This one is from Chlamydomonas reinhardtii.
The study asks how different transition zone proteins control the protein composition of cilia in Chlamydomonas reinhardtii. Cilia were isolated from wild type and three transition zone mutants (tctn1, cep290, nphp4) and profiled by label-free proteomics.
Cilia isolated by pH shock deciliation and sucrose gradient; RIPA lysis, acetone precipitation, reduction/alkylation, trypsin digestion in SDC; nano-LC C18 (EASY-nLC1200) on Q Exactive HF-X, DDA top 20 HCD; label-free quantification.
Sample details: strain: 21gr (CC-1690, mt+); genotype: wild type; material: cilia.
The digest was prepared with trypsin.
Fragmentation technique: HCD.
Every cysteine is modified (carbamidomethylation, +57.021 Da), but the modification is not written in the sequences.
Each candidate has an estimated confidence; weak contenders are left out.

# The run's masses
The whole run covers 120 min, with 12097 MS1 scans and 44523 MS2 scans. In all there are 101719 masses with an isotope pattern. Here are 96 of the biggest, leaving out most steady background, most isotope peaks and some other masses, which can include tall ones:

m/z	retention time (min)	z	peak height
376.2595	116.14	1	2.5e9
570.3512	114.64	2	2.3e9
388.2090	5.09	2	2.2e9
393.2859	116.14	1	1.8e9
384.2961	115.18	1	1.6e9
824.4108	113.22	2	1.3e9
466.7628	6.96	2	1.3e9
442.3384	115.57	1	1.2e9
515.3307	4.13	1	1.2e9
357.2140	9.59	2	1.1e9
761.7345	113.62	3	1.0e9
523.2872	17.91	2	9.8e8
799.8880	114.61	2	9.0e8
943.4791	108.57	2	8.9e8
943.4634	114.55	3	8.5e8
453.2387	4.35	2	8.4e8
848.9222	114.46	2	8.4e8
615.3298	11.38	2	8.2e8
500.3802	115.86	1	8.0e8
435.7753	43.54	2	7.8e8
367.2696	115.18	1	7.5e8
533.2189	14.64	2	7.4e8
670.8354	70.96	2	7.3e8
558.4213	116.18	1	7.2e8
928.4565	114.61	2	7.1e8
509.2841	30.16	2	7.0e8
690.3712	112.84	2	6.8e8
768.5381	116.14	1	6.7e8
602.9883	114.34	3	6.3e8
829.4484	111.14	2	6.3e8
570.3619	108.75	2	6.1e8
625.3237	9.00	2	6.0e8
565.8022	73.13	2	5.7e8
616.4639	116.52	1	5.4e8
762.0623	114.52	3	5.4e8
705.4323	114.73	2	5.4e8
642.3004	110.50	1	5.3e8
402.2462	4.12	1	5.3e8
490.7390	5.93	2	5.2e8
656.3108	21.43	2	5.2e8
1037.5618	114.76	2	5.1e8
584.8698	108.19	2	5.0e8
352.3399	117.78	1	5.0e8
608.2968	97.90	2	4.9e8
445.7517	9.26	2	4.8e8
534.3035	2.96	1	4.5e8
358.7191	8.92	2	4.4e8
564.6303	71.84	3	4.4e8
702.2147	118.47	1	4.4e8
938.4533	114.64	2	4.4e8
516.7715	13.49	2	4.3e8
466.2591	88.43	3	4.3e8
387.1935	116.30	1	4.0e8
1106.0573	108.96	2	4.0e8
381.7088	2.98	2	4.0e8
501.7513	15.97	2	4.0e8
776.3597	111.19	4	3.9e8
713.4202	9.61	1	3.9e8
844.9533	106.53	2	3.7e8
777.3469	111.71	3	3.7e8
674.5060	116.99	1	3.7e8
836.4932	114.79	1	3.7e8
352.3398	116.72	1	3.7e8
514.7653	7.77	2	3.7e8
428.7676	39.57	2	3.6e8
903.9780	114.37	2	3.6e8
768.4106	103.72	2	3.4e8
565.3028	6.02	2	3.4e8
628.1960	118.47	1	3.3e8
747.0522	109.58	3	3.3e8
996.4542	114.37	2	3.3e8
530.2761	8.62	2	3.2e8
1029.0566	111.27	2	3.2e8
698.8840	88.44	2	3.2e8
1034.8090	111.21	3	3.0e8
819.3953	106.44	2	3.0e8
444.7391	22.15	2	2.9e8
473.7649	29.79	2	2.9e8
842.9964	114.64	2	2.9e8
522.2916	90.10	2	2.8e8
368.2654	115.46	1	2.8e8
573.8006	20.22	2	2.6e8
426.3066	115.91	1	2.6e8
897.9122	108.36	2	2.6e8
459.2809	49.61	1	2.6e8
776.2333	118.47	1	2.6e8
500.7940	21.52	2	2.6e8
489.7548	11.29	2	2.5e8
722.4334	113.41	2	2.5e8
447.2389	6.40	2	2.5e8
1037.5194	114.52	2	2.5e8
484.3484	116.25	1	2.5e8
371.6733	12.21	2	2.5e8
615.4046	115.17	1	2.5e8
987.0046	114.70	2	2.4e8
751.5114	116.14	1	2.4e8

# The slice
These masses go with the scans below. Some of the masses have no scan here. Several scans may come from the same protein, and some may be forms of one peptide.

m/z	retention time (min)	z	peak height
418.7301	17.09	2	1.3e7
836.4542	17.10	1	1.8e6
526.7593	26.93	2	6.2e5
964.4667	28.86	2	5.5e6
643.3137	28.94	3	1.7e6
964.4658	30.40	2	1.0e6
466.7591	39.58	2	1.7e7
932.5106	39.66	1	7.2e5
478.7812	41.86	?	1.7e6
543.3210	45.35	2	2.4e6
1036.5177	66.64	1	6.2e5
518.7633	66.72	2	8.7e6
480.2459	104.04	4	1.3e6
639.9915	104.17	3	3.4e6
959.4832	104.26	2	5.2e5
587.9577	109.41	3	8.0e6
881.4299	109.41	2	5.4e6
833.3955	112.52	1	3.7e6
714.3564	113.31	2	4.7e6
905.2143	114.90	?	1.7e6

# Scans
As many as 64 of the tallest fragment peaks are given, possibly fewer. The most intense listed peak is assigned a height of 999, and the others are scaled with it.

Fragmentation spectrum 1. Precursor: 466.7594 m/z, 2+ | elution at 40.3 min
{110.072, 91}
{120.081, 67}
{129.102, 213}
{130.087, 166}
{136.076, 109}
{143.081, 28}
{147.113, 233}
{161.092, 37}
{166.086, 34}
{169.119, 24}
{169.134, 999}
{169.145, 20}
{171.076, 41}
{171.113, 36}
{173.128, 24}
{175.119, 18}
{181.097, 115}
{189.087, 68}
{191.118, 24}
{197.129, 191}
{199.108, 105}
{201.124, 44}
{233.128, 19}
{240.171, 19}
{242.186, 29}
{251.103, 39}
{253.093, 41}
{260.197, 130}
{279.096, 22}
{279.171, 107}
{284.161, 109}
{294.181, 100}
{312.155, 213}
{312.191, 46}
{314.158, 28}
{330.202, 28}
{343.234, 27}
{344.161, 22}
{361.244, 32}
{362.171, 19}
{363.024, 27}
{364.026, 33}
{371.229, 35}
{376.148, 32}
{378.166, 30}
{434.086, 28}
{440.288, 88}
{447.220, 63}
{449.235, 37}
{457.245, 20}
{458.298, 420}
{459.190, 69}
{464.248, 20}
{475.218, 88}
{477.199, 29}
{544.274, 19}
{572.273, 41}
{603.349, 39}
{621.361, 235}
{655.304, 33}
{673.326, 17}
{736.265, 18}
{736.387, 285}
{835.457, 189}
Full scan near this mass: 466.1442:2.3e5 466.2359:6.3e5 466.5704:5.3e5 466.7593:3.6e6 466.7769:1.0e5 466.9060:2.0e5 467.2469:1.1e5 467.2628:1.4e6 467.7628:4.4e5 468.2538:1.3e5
Annotated peaks: y1 +K = 147.113 | y2 +L = 260.197 | y3 +T = 361.244 | y4 +P = 458.298 | y5 +Y = 621.361 | y6 +D = 736.387 | y7 +V = 835.457 | b2 +PV = 197.129 | b3 +D = 312.155 | b4 +Y = 475.218 | b5 +P = 572.273 | b6 +T = 673.326 | y1-H2O = 129.102 | y1-NH3 = 130.087 | y2-H2O = 242.186 | y3-H2O = 343.234 | y4-H2O = 440.288 | y5-H2O = 603.349 | b6-H2O = 655.304 | a2 = 169.134 | a3 = 284.161 | a5 = 544.274 | internal PT-CO = 171.113 | internal PT-H2O = 181.097 | internal PT = 199.108 | internal DY-CO = 251.103 | internal DY = 279.096 | internal PTL-H2O = 294.181 | internal PTL = 312.191 | internal YPT-H2O = 344.161 | internal YPT = 362.171 | internal DYP = 376.148 | internal VDY = 378.166 | internal DYPT = 477.199 | Imm-Y = 136.076
Proposed peptide: PVDYPTLK [firm]
Protein: Dynein alpha chain, flagellar outer arm (ODA11, Q39610)

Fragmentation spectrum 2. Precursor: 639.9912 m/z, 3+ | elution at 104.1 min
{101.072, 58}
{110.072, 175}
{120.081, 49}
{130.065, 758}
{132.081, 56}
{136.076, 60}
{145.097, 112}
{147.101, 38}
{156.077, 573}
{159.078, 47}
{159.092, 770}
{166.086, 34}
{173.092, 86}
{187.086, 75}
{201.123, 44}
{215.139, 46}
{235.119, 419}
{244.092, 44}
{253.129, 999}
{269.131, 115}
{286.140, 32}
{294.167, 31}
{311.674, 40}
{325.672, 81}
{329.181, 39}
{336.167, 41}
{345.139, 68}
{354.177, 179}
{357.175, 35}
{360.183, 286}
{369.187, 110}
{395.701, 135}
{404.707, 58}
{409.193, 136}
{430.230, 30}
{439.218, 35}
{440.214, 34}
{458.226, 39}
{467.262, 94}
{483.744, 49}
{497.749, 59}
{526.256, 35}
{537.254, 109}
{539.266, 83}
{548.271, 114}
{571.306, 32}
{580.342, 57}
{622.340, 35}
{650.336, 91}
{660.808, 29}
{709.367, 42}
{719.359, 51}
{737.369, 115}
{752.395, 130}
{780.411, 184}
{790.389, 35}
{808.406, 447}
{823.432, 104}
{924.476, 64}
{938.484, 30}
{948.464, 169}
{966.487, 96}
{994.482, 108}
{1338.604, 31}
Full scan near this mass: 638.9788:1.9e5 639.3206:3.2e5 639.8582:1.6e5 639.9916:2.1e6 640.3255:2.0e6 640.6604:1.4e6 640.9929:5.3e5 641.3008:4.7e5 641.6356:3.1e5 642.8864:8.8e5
Annotated peaks: y1 +H = 156.077 | y2 +P = 253.129 | y3 +T = 354.177 | y4 +I = 467.262 | y5 +I = 580.342 | y7 +GD = 752.395 | y8 +A = 823.432 | y9 +T = 924.476 | b2 +RH = 294.167 | b3 +D = 409.193 | b4 +Q = 537.254 | b4^2 = 269.131 | b5 +L = 650.336 | b5^2 = 325.672 | b6 +S = 737.369 | b6^2 = 369.187 | b7 +A = 808.406 | b7^2 = 404.707 | b8 +W = 994.482 | b8^2 = 497.749 | b9^2 +T = 548.271 | y2-H2O = 235.119 | y3-H2O = 336.167 | b6-H2O = 719.359 | b6-H2O^2 = 360.183 | b7-H2O = 790.389 | b7-H2O^2 = 395.701 | b9-H2O^2 = 539.266 | b12-H2O^2 = 660.808 | a5 = 622.340 | a7 = 780.411 | a8 = 966.487 | internal TA-CO = 145.097 | internal SA = 159.078 | internal TA = 173.092 | internal LS = 201.123 | internal IT = 215.139 | internal DQ = 244.092 | internal GDI = 286.140 | internal QLS = 329.181 | internal TAGD = 345.139 | internal DQL = 357.175 | Imm-Q = 101.072 | Imm-H = 110.072 | Imm-W = 159.092
Proposed peptide: RHDQLSAWTAGDIITPH [firm]
Protein: Dynein alpha chain, flagellar outer arm (ODA11, Q39610)

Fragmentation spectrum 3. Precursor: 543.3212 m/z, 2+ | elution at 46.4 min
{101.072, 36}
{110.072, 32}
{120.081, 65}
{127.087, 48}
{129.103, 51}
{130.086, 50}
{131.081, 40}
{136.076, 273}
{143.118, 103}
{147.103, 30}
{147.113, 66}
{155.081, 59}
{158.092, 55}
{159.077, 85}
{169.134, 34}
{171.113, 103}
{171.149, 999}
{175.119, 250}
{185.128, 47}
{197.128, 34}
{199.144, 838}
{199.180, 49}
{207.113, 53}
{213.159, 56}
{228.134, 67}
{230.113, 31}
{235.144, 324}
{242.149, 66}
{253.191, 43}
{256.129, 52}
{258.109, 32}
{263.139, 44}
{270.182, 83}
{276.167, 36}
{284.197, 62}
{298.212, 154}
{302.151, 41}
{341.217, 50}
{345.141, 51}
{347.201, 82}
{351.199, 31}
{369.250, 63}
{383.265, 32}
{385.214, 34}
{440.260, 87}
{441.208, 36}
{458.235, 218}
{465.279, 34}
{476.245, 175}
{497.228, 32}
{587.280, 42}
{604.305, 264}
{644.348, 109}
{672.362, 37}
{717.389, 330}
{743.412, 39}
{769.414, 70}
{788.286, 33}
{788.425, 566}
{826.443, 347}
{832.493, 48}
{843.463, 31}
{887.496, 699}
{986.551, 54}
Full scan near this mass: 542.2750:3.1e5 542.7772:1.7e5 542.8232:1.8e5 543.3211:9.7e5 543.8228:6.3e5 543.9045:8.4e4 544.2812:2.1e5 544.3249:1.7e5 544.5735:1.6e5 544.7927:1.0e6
Annotated peaks: y1 +R = 175.119 | y2 +T = 276.167 | y3 +A = 347.201 | y4 +E = 476.245 | y5 +Q = 604.305 | y6 +L = 717.389 | y7 +A = 788.425 | y8 +V = 887.496 | b2 +VV = 199.144 | b3 +V = 298.212 | b4 +A = 369.250 | y1-NH3 = 158.092 | y4-H2O = 458.235 | y5-NH3 = 587.280 | a2 = 171.149 | internal VA-CO = 143.118 | internal VA = 171.113 | internal AL = 185.128 | internal QE-CO = 230.113 | internal LQ = 242.149 | internal QE = 258.109 | internal VVA = 270.182 | internal VAL = 284.197 | internal VVAL = 383.265 | Imm-Q = 101.072
Proposed peptide: VVVALQEATR [firm]
Protein: Dynein alpha chain, flagellar outer arm (ODA11, Q39610)

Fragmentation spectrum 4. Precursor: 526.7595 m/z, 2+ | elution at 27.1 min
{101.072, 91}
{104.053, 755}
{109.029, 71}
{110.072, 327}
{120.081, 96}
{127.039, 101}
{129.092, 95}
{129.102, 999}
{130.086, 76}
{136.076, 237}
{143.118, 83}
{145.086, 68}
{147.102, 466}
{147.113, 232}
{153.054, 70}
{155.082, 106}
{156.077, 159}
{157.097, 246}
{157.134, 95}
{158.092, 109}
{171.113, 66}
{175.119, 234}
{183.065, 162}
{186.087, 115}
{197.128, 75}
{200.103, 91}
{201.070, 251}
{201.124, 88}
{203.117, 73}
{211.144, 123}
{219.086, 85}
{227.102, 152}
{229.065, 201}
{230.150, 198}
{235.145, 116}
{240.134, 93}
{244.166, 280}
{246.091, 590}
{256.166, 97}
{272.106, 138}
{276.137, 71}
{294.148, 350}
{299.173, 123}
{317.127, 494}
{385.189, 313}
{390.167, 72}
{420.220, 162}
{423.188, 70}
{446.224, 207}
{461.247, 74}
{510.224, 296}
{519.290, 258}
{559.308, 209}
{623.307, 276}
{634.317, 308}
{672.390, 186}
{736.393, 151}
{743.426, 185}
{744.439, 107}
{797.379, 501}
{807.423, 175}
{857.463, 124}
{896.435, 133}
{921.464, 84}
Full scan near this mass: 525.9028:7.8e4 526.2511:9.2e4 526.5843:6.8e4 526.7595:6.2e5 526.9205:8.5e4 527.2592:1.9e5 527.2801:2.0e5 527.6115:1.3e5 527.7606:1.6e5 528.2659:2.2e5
Annotated peaks: y1 +K = 147.113 | y2 +M[Oxidation] = 294.148 | y3 +E = 423.188 | y4 +S = 510.224 | y5 +L = 623.307 | y6 +L = 736.393 | y7 +A = 807.423 | y8 +N = 921.464 | b2 +MN = 246.091 | b3 +A = 317.127 | y1-H2O = 129.102 | y1-NH3 = 130.086 | y2-CH4SO = 230.150 | y2-H2O = 276.137 | y4-CH4SO = 446.224 | y5-CH4SO = 559.308 | y6-CH4SO = 672.390 | y7-CH4SO = 743.426 | b2-NH3 = 229.065 | internal NAL = 299.173 | Imm-M = 104.053
Proposed peptide: MNALLSEM[Oxidation]K [firm]
Protein: Dynein alpha chain, flagellar outer arm (ODA11, Q39610)

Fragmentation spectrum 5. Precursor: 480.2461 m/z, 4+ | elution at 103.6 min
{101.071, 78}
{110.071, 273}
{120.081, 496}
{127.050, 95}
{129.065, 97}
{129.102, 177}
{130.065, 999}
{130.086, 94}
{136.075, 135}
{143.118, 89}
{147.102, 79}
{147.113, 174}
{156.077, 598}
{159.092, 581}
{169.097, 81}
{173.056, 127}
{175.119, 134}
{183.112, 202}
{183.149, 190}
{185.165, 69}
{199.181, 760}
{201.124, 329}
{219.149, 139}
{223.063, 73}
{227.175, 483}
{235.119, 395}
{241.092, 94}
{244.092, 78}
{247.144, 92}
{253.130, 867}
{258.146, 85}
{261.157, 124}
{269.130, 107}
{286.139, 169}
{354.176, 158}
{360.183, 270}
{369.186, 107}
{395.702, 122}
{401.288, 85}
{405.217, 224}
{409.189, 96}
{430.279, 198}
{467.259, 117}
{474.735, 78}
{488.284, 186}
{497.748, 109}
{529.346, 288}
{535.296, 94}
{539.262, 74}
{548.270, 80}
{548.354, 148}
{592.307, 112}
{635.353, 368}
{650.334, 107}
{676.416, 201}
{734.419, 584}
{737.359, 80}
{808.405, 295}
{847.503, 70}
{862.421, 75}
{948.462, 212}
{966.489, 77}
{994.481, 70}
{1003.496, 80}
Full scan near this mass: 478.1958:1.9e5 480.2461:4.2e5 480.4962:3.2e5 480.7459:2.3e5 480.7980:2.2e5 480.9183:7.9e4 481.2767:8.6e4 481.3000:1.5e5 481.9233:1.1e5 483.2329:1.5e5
The same neutral mass as scan 2, at another charge and at about the same time. The peaks in common include that scan's b7, b8, b8^2, b9^2, y1, y2, y3 and y4.
Annotated peaks: y1 +H = 156.077 | y2 +P = 253.130 | y3 +T = 354.176 | y4 +I = 467.259 | b3 +RHD = 409.189 | b4^2 +Q = 269.130 | b5 +L = 650.334 | b6 +S = 737.359 | b6^2 = 369.186 | b7 +A = 808.405 | b8 +W = 994.481 | b8^2 = 497.748 | b9^2 +T = 548.270 | y2-H2O = 235.119 | b6-H2O^2 = 360.183 | b7-H2O^2 = 395.702 | b9-H2O^2 = 539.262 | a8 = 966.489 | internal AGD = 244.092 | internal GDI = 286.139 | Imm-Q = 101.071 | Imm-H = 110.071 | Imm-W = 159.092
Proposed peptide: RHDQLSAWTAGDIITPH [firm]
Protein: Dynein alpha chain, flagellar outer arm (ODA11, Q39610)

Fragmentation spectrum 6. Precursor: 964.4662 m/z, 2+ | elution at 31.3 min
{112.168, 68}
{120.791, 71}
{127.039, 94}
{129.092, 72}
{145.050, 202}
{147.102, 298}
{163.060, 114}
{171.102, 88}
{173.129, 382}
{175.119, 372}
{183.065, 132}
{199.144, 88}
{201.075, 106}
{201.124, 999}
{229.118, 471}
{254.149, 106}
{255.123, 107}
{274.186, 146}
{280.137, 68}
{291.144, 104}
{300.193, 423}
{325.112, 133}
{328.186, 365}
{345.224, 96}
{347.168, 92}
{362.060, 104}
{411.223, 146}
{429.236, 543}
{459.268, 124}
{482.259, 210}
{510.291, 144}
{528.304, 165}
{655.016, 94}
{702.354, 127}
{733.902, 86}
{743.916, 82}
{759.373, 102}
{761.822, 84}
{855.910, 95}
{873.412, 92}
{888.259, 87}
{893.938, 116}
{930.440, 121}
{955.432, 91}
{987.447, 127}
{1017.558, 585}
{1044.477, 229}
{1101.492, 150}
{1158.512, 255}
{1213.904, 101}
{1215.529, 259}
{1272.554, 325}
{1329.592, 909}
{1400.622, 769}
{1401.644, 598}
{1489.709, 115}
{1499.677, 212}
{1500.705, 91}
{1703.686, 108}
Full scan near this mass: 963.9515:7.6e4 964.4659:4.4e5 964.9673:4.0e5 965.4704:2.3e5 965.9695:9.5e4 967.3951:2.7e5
Annotated peaks: y1 +R = 175.119 | y2 +V = 274.186 | y3 +A = 345.224 | y4 +N = 459.268 | y7 +GGE = 702.354 | y8 +G = 759.373 | y10 +GG = 873.412 | y11 +G = 930.440 | y12 +G = 987.447 | y13 +G = 1044.477 | y14 +G = 1101.492 | y15 +G = 1158.512 | y16 +G = 1215.529 | y17 +G = 1272.554 | y18 +G = 1329.592 | y19 +A = 1400.622 | y20 +V = 1499.677 | b2 +TV = 201.124 | b3 +V = 300.193 | b4 +E = 429.236 | b5 +V = 528.304 | y22-NH3^2 = 855.910 | b4-H2O = 411.223 | b5-H2O = 510.291 | a2 = 173.129 | internal VV = 199.144 | internal VE = 229.118 | internal VVE = 328.186
Proposed peptide: TVVEVAGGGGGGGGGGGGGENAVR [firm]
Protein: Dynein alpha chain, flagellar outer arm (ODA11, Q39610)

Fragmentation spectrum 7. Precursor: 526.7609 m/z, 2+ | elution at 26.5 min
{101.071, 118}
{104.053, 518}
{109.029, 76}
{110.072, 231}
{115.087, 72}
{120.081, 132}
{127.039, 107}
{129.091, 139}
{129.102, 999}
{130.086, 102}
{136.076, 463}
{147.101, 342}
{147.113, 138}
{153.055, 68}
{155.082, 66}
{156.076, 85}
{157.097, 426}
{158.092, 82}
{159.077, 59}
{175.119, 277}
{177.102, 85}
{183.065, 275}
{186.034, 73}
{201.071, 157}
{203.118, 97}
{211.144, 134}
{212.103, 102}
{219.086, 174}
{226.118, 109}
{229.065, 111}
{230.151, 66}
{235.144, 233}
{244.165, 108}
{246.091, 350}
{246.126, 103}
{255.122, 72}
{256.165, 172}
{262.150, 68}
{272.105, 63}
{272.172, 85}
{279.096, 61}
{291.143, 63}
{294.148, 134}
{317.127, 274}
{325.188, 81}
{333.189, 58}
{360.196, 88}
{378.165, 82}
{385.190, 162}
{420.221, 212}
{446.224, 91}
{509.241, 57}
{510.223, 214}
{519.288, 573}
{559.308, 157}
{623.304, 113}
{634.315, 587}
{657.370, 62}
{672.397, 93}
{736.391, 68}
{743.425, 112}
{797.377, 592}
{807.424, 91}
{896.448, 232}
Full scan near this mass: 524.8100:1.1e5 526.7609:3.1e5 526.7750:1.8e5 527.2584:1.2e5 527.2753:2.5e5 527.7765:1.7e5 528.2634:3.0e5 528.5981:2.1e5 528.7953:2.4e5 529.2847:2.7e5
The same precursor as scan 4. Shared peaks include scan 4's b2, b3, y1, y2, y4, y5, y6 and y7.
Annotated peaks: y1 +K = 147.113 | y2 +M[Oxidation] = 294.148 | y4 +SE = 510.223 | y5 +L = 623.304 | y6 +L = 736.391 | y7 +A = 807.424 | b2 +MN = 246.091 | b3 +A = 317.127 | y1-H2O = 129.102 | y1-NH3 = 130.086 | y2-CH4SO = 230.151 | y4-CH4SO = 446.224 | y5-CH4SO = 559.308 | y7-CH4SO = 743.425 | b2-NH3 = 229.065 | Imm-M = 104.053
Proposed peptide: MNALLSEM[Oxidation]K [firm]
Protein: Dynein alpha chain, flagellar outer arm (ODA11, Q39610)
Apparently also in the isolation window: GVVYDVSASR/2 at m/z 526.78, with b2 = 157.097 | y1 = 175.119 | b3 = 256.165 | y2 = 262.150 | y3 = 333.189 | y4 = 420.221 | y5 = 519.288 | y6 = 634.315 | y7 = 797.377 | y8 = 896.448

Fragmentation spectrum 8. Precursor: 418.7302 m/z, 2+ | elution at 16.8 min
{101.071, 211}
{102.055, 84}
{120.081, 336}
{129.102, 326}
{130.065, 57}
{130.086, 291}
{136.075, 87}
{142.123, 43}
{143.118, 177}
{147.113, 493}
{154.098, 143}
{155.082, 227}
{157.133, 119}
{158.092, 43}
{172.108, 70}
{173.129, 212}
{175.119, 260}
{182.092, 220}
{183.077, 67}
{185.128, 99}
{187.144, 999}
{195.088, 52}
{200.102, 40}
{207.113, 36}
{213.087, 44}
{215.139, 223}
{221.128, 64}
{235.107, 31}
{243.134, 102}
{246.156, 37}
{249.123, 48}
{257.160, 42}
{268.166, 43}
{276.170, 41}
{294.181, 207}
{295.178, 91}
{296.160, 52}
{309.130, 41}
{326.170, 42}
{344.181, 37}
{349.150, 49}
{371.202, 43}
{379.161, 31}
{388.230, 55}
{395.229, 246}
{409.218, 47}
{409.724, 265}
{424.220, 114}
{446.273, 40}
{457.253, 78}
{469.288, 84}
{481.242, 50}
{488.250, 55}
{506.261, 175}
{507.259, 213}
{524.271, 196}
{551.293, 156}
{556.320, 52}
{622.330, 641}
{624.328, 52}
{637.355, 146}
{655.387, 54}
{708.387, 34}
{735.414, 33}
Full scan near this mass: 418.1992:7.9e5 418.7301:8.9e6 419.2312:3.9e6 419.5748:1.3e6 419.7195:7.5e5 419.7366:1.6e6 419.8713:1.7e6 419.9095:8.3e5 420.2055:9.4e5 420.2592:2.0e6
Annotated peaks: y1 +K = 147.113 | y2 +F = 294.181 | y3 +T = 395.229 | y4 +E = 524.271 | y5 +L = 637.355 | y6 +A = 708.387 | b2 +QA = 200.102 | y1-H2O = 129.102 | y1-NH3 = 130.086 | y2-H2O = 276.170 | y4-H2O = 506.261 | b2-H2O = 182.092 | b2-NH3 = 183.077 | b3-H2O = 295.178 | b3-NH3 = 296.160 | b4-H2O = 424.220 | a1 = 101.071 | a2 = 172.108 | p-H2O^2 = 409.724 | internal LET-H2O = 326.170 | internal LET = 344.181 | Imm-E = 102.055 | Imm-F = 120.081
Proposed peptide: QALETFK [firm]
Protein: Dynein alpha chain, flagellar outer arm (ODA11, Q39610)
Apparently also in the isolation window: TLAYNVR/2 at m/z 418.74, with y1 = 175.119 | b2 = 215.139 | y3 = 388.230 | y4 = 551.293 | y5 = 622.330 | y6 = 735.414

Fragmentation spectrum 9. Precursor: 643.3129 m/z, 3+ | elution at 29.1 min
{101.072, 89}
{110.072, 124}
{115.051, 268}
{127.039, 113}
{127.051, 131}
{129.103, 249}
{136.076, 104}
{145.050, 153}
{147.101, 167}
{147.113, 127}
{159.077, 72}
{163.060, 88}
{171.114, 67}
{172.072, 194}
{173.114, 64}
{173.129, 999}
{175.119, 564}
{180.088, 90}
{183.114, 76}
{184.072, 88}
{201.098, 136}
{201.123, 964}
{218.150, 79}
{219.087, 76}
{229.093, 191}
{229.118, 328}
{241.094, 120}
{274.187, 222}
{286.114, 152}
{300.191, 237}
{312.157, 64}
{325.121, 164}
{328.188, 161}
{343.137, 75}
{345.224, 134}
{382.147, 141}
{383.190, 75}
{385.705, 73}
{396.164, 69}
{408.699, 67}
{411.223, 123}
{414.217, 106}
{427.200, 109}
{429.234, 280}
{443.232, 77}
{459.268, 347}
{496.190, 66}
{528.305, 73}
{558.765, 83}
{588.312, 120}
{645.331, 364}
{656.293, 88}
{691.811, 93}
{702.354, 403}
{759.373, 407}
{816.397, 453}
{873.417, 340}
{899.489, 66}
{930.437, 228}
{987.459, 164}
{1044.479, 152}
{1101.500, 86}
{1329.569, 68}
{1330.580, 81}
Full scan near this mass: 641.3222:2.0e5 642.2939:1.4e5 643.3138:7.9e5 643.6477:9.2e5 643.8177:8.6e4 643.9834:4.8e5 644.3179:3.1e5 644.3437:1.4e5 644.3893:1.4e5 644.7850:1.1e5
Same neutral mass as scan 6, in a different charge state, but 2 min earlier. Shared peaks include scan 6's y4, y7, y8, y10, y11, y12, y13 and y14.
Annotated peaks: y1 +R = 175.119 | y2 +V = 274.187 | y3 +A = 345.224 | y3^2 = 173.114 | y4 +N = 459.268 | y5 +E = 588.312 | y6 +G = 645.331 | y7 +G = 702.354 | y8 +G = 759.373 | y9 +G = 816.397 | y9^2 = 408.699 | y10 +G = 873.417 | y11 +G = 930.437 | y12 +G = 987.459 | y13 +G = 1044.479 | y14 +G = 1101.500 | b2 +TV = 201.123 | b3 +V = 300.191 | b4 +E = 429.234 | b5 +V = 528.305 | y18-H2O^2 = 656.293 | y19-H2O^2 = 691.811 | b2-H2O = 183.114 | b4-H2O = 411.223 | a2 = 173.129 | internal GG = 115.051 | internal VA = 171.114 | internal GGG = 172.072 | internal GGGG = 229.093 | internal VE = 229.118 | internal VVE = 328.188
Proposed peptide: TVVEVAGGGGGGGGGGGGGENAVR [firm]
Protein: Dynein alpha chain, flagellar outer arm (ODA11, Q39610)

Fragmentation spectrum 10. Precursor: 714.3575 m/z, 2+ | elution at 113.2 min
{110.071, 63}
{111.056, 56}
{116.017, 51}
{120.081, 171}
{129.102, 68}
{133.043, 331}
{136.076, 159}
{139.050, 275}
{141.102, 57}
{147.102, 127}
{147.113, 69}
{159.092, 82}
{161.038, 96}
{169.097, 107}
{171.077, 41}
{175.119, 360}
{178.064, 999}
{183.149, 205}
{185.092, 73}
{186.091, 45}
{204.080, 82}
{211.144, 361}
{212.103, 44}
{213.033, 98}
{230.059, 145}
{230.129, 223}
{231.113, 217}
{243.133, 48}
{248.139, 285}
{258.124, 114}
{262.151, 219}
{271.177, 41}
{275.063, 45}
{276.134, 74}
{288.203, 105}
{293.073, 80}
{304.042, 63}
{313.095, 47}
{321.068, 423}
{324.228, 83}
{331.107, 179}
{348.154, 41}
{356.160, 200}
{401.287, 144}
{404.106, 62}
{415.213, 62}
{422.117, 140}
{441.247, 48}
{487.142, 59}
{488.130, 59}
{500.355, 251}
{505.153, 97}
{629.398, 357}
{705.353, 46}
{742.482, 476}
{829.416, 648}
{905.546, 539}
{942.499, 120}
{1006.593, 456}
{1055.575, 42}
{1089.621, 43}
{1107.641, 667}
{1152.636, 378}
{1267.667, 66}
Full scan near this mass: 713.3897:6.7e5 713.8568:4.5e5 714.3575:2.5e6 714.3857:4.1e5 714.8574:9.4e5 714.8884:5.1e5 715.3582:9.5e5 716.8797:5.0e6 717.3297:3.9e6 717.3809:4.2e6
Annotated peaks: y1 +R = 175.119 | y2 +I = 288.203 | y3 +L = 401.287 | y4 +V = 500.355 | y5 +E = 629.398 | y6 +L = 742.482 | y7 +Y = 905.546 | y8 +T = 1006.593 | y9 +T = 1107.641 | y10 +C = 1267.667 | b2 +CC = 321.068 | b3 +T = 422.117 | y2-NH3 = 271.177 | y9-H2O = 1089.621 | b3-H2O = 404.106 | b4-H2O = 505.153 | a1 = 133.043 | a2 = 293.073 | p-H2O^2 = 705.353 | internal LE = 243.133 | Imm-Y = 136.076
Proposed peptide: CCTTYLEVLIR [firm]
Protein: Dynein alpha chain, flagellar outer arm (ODA11, Q39610)

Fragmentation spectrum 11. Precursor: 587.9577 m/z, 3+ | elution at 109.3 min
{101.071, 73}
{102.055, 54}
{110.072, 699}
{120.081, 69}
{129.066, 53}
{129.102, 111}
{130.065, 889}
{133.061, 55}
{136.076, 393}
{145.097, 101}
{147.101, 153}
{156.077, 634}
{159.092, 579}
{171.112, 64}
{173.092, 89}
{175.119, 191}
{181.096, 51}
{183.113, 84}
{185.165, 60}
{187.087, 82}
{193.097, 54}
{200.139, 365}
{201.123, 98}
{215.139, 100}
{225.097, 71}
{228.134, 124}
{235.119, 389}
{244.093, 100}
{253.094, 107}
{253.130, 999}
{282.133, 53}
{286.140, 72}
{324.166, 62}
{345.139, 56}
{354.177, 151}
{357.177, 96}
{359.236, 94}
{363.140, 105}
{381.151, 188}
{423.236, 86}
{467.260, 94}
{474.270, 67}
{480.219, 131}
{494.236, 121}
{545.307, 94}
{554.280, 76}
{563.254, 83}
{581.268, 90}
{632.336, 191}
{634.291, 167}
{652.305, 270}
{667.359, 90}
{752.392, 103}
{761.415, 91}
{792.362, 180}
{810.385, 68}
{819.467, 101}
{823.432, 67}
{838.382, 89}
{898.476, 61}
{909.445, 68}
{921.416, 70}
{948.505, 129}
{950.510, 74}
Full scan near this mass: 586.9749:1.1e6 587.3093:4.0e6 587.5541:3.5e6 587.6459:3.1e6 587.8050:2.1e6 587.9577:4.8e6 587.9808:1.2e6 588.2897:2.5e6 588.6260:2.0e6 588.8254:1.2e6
Against scan 2, this peptide measures about 156.10 Da lighter. Shared peaks include scan 2's y1, y2, y3, y4, y7 and y8. Moved by the same mass: scan 2's b3 to 253.094 (b2 here), b4 to 381.151 (b3 here), b5 to 494.236 (b4 here), b6 to 581.268 (b5 here), b7 to 652.305 (b6 here).
Annotated peaks: y1 +H = 156.077 | y2 +P = 253.130 | y3 +T = 354.177 | y4 +I = 467.260 | y7 +GDI = 752.392 | y8 +A = 823.432 | b2 +HD = 253.094 | b3 +Q = 381.151 | b4 +L = 494.236 | b5 +S = 581.268 | b6 +A = 652.305 | b7 +W = 838.382 | y2-H2O = 235.119 | b3-H2O = 363.140 | b5-H2O = 563.254 | b5-H2O^2 = 282.133 | b6-H2O = 634.291 | b8-H2O = 921.416 | a2 = 225.097 | a7 = 810.385 | internal AG = 129.066 | internal TA-CO = 145.097 | internal TA = 173.092 | internal LS-H2O = 183.113 | internal LS = 201.123 | internal IT = 215.139 | internal DQ = 244.093 | internal GDI = 286.140 | internal TAGD = 345.139 | internal DQL = 357.177 | Imm-Q = 101.071 | Imm-H = 110.072 | Imm-W = 159.092
Proposed peptide: HDQLSAWTAGDIITPH [firm]
Protein: Dynein alpha chain, flagellar outer arm (ODA11, Q39610)

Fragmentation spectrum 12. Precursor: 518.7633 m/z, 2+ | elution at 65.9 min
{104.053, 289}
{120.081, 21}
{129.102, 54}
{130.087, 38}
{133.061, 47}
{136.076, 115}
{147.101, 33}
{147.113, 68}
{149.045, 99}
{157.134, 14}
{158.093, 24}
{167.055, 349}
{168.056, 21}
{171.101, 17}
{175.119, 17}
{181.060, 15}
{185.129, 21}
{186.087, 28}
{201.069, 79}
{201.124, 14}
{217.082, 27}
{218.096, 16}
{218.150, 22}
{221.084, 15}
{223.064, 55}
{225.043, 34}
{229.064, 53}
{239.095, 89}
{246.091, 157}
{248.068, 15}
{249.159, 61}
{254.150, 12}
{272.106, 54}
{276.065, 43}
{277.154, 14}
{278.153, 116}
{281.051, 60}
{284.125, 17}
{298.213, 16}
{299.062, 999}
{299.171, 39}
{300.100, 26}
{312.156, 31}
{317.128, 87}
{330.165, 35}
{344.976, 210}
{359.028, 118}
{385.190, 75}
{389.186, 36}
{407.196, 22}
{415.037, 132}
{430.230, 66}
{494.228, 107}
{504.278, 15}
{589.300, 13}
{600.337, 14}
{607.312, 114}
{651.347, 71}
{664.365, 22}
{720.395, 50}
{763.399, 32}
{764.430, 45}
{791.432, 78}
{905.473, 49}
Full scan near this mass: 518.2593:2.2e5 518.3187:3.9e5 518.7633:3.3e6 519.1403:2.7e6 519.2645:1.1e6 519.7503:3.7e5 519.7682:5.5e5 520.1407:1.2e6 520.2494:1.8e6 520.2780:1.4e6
Against scan 4, the neutral mass is about 15.99 Da lighter. Recurring here: scan 4's b2, b3 and y1. Moved by the same mass: that scan's y2 to 278.153, y3 to 407.196, y4 to 494.228, y5 to 607.312, y6 to 720.395.
Annotated peaks: y1 +K = 147.113 | y2 +M = 278.153 | y3 +E = 407.196 | y4 +S = 494.228 | y5 +L = 607.312 | y6 +L = 720.395 | y7 +A = 791.432 | y8 +N = 905.473 | b2 +MN = 246.091 | b3 +A = 317.128 | y1-H2O = 129.102 | y1-NH3 = 130.087 | y3-H2O = 389.186 | y5-H2O = 589.300 | b2-NH3 = 229.064 | b3-NH3 = 300.100 | a2 = 218.096 | internal ALL = 298.213 | internal NAL = 299.171 | internal LSE-H2O = 312.156 | internal LSE = 330.165 | Imm-M = 104.053
Proposed peptide: MNALLSEMK [firm]
Protein: Dynein alpha chain, flagellar outer arm (ODA11, Q39610)

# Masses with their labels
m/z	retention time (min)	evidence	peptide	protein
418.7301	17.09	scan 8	QALETFK	ODA11
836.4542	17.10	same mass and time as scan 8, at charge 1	QALETFK	ODA11
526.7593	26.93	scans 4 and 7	MNALLSEM[Oxidation]K	ODA11
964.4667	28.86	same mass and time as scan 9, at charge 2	TVVEVAGGGGGGGGGGGGGENAVR	ODA11
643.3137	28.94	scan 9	TVVEVAGGGGGGGGGGGGGENAVR	ODA11
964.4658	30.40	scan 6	TVVEVAGGGGGGGGGGGGGENAVR	ODA11
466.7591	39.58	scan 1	PVDYPTLK	ODA11
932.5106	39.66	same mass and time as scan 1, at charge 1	PVDYPTLK	ODA11
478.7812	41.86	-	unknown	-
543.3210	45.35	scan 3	VVVALQEATR	ODA11
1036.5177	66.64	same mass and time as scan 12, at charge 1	MNALLSEMK	ODA11
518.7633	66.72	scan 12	MNALLSEMK	ODA11
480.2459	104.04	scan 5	RHDQLSAWTAGDIITPH	ODA11
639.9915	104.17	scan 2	RHDQLSAWTAGDIITPH	ODA11
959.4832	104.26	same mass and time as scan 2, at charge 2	RHDQLSAWTAGDIITPH	ODA11
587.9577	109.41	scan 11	HDQLSAWTAGDIITPH	ODA11
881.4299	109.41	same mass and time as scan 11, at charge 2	HDQLSAWTAGDIITPH	ODA11
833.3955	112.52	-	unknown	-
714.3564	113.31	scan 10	CCTTYLEVLIR	ODA11
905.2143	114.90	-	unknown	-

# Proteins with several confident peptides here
- Scans 1, 2, 3, 4, 5, 6, 7, 8, 9, 10, 11 and 12: 8 peptides of Dynein alpha chain, flagellar outer arm (ODA11, Q39610). These scans cover residues 4116-4126, 4157-4164, 4200-4230, 4253-4271 and 4331-4347 of its 4499 residues.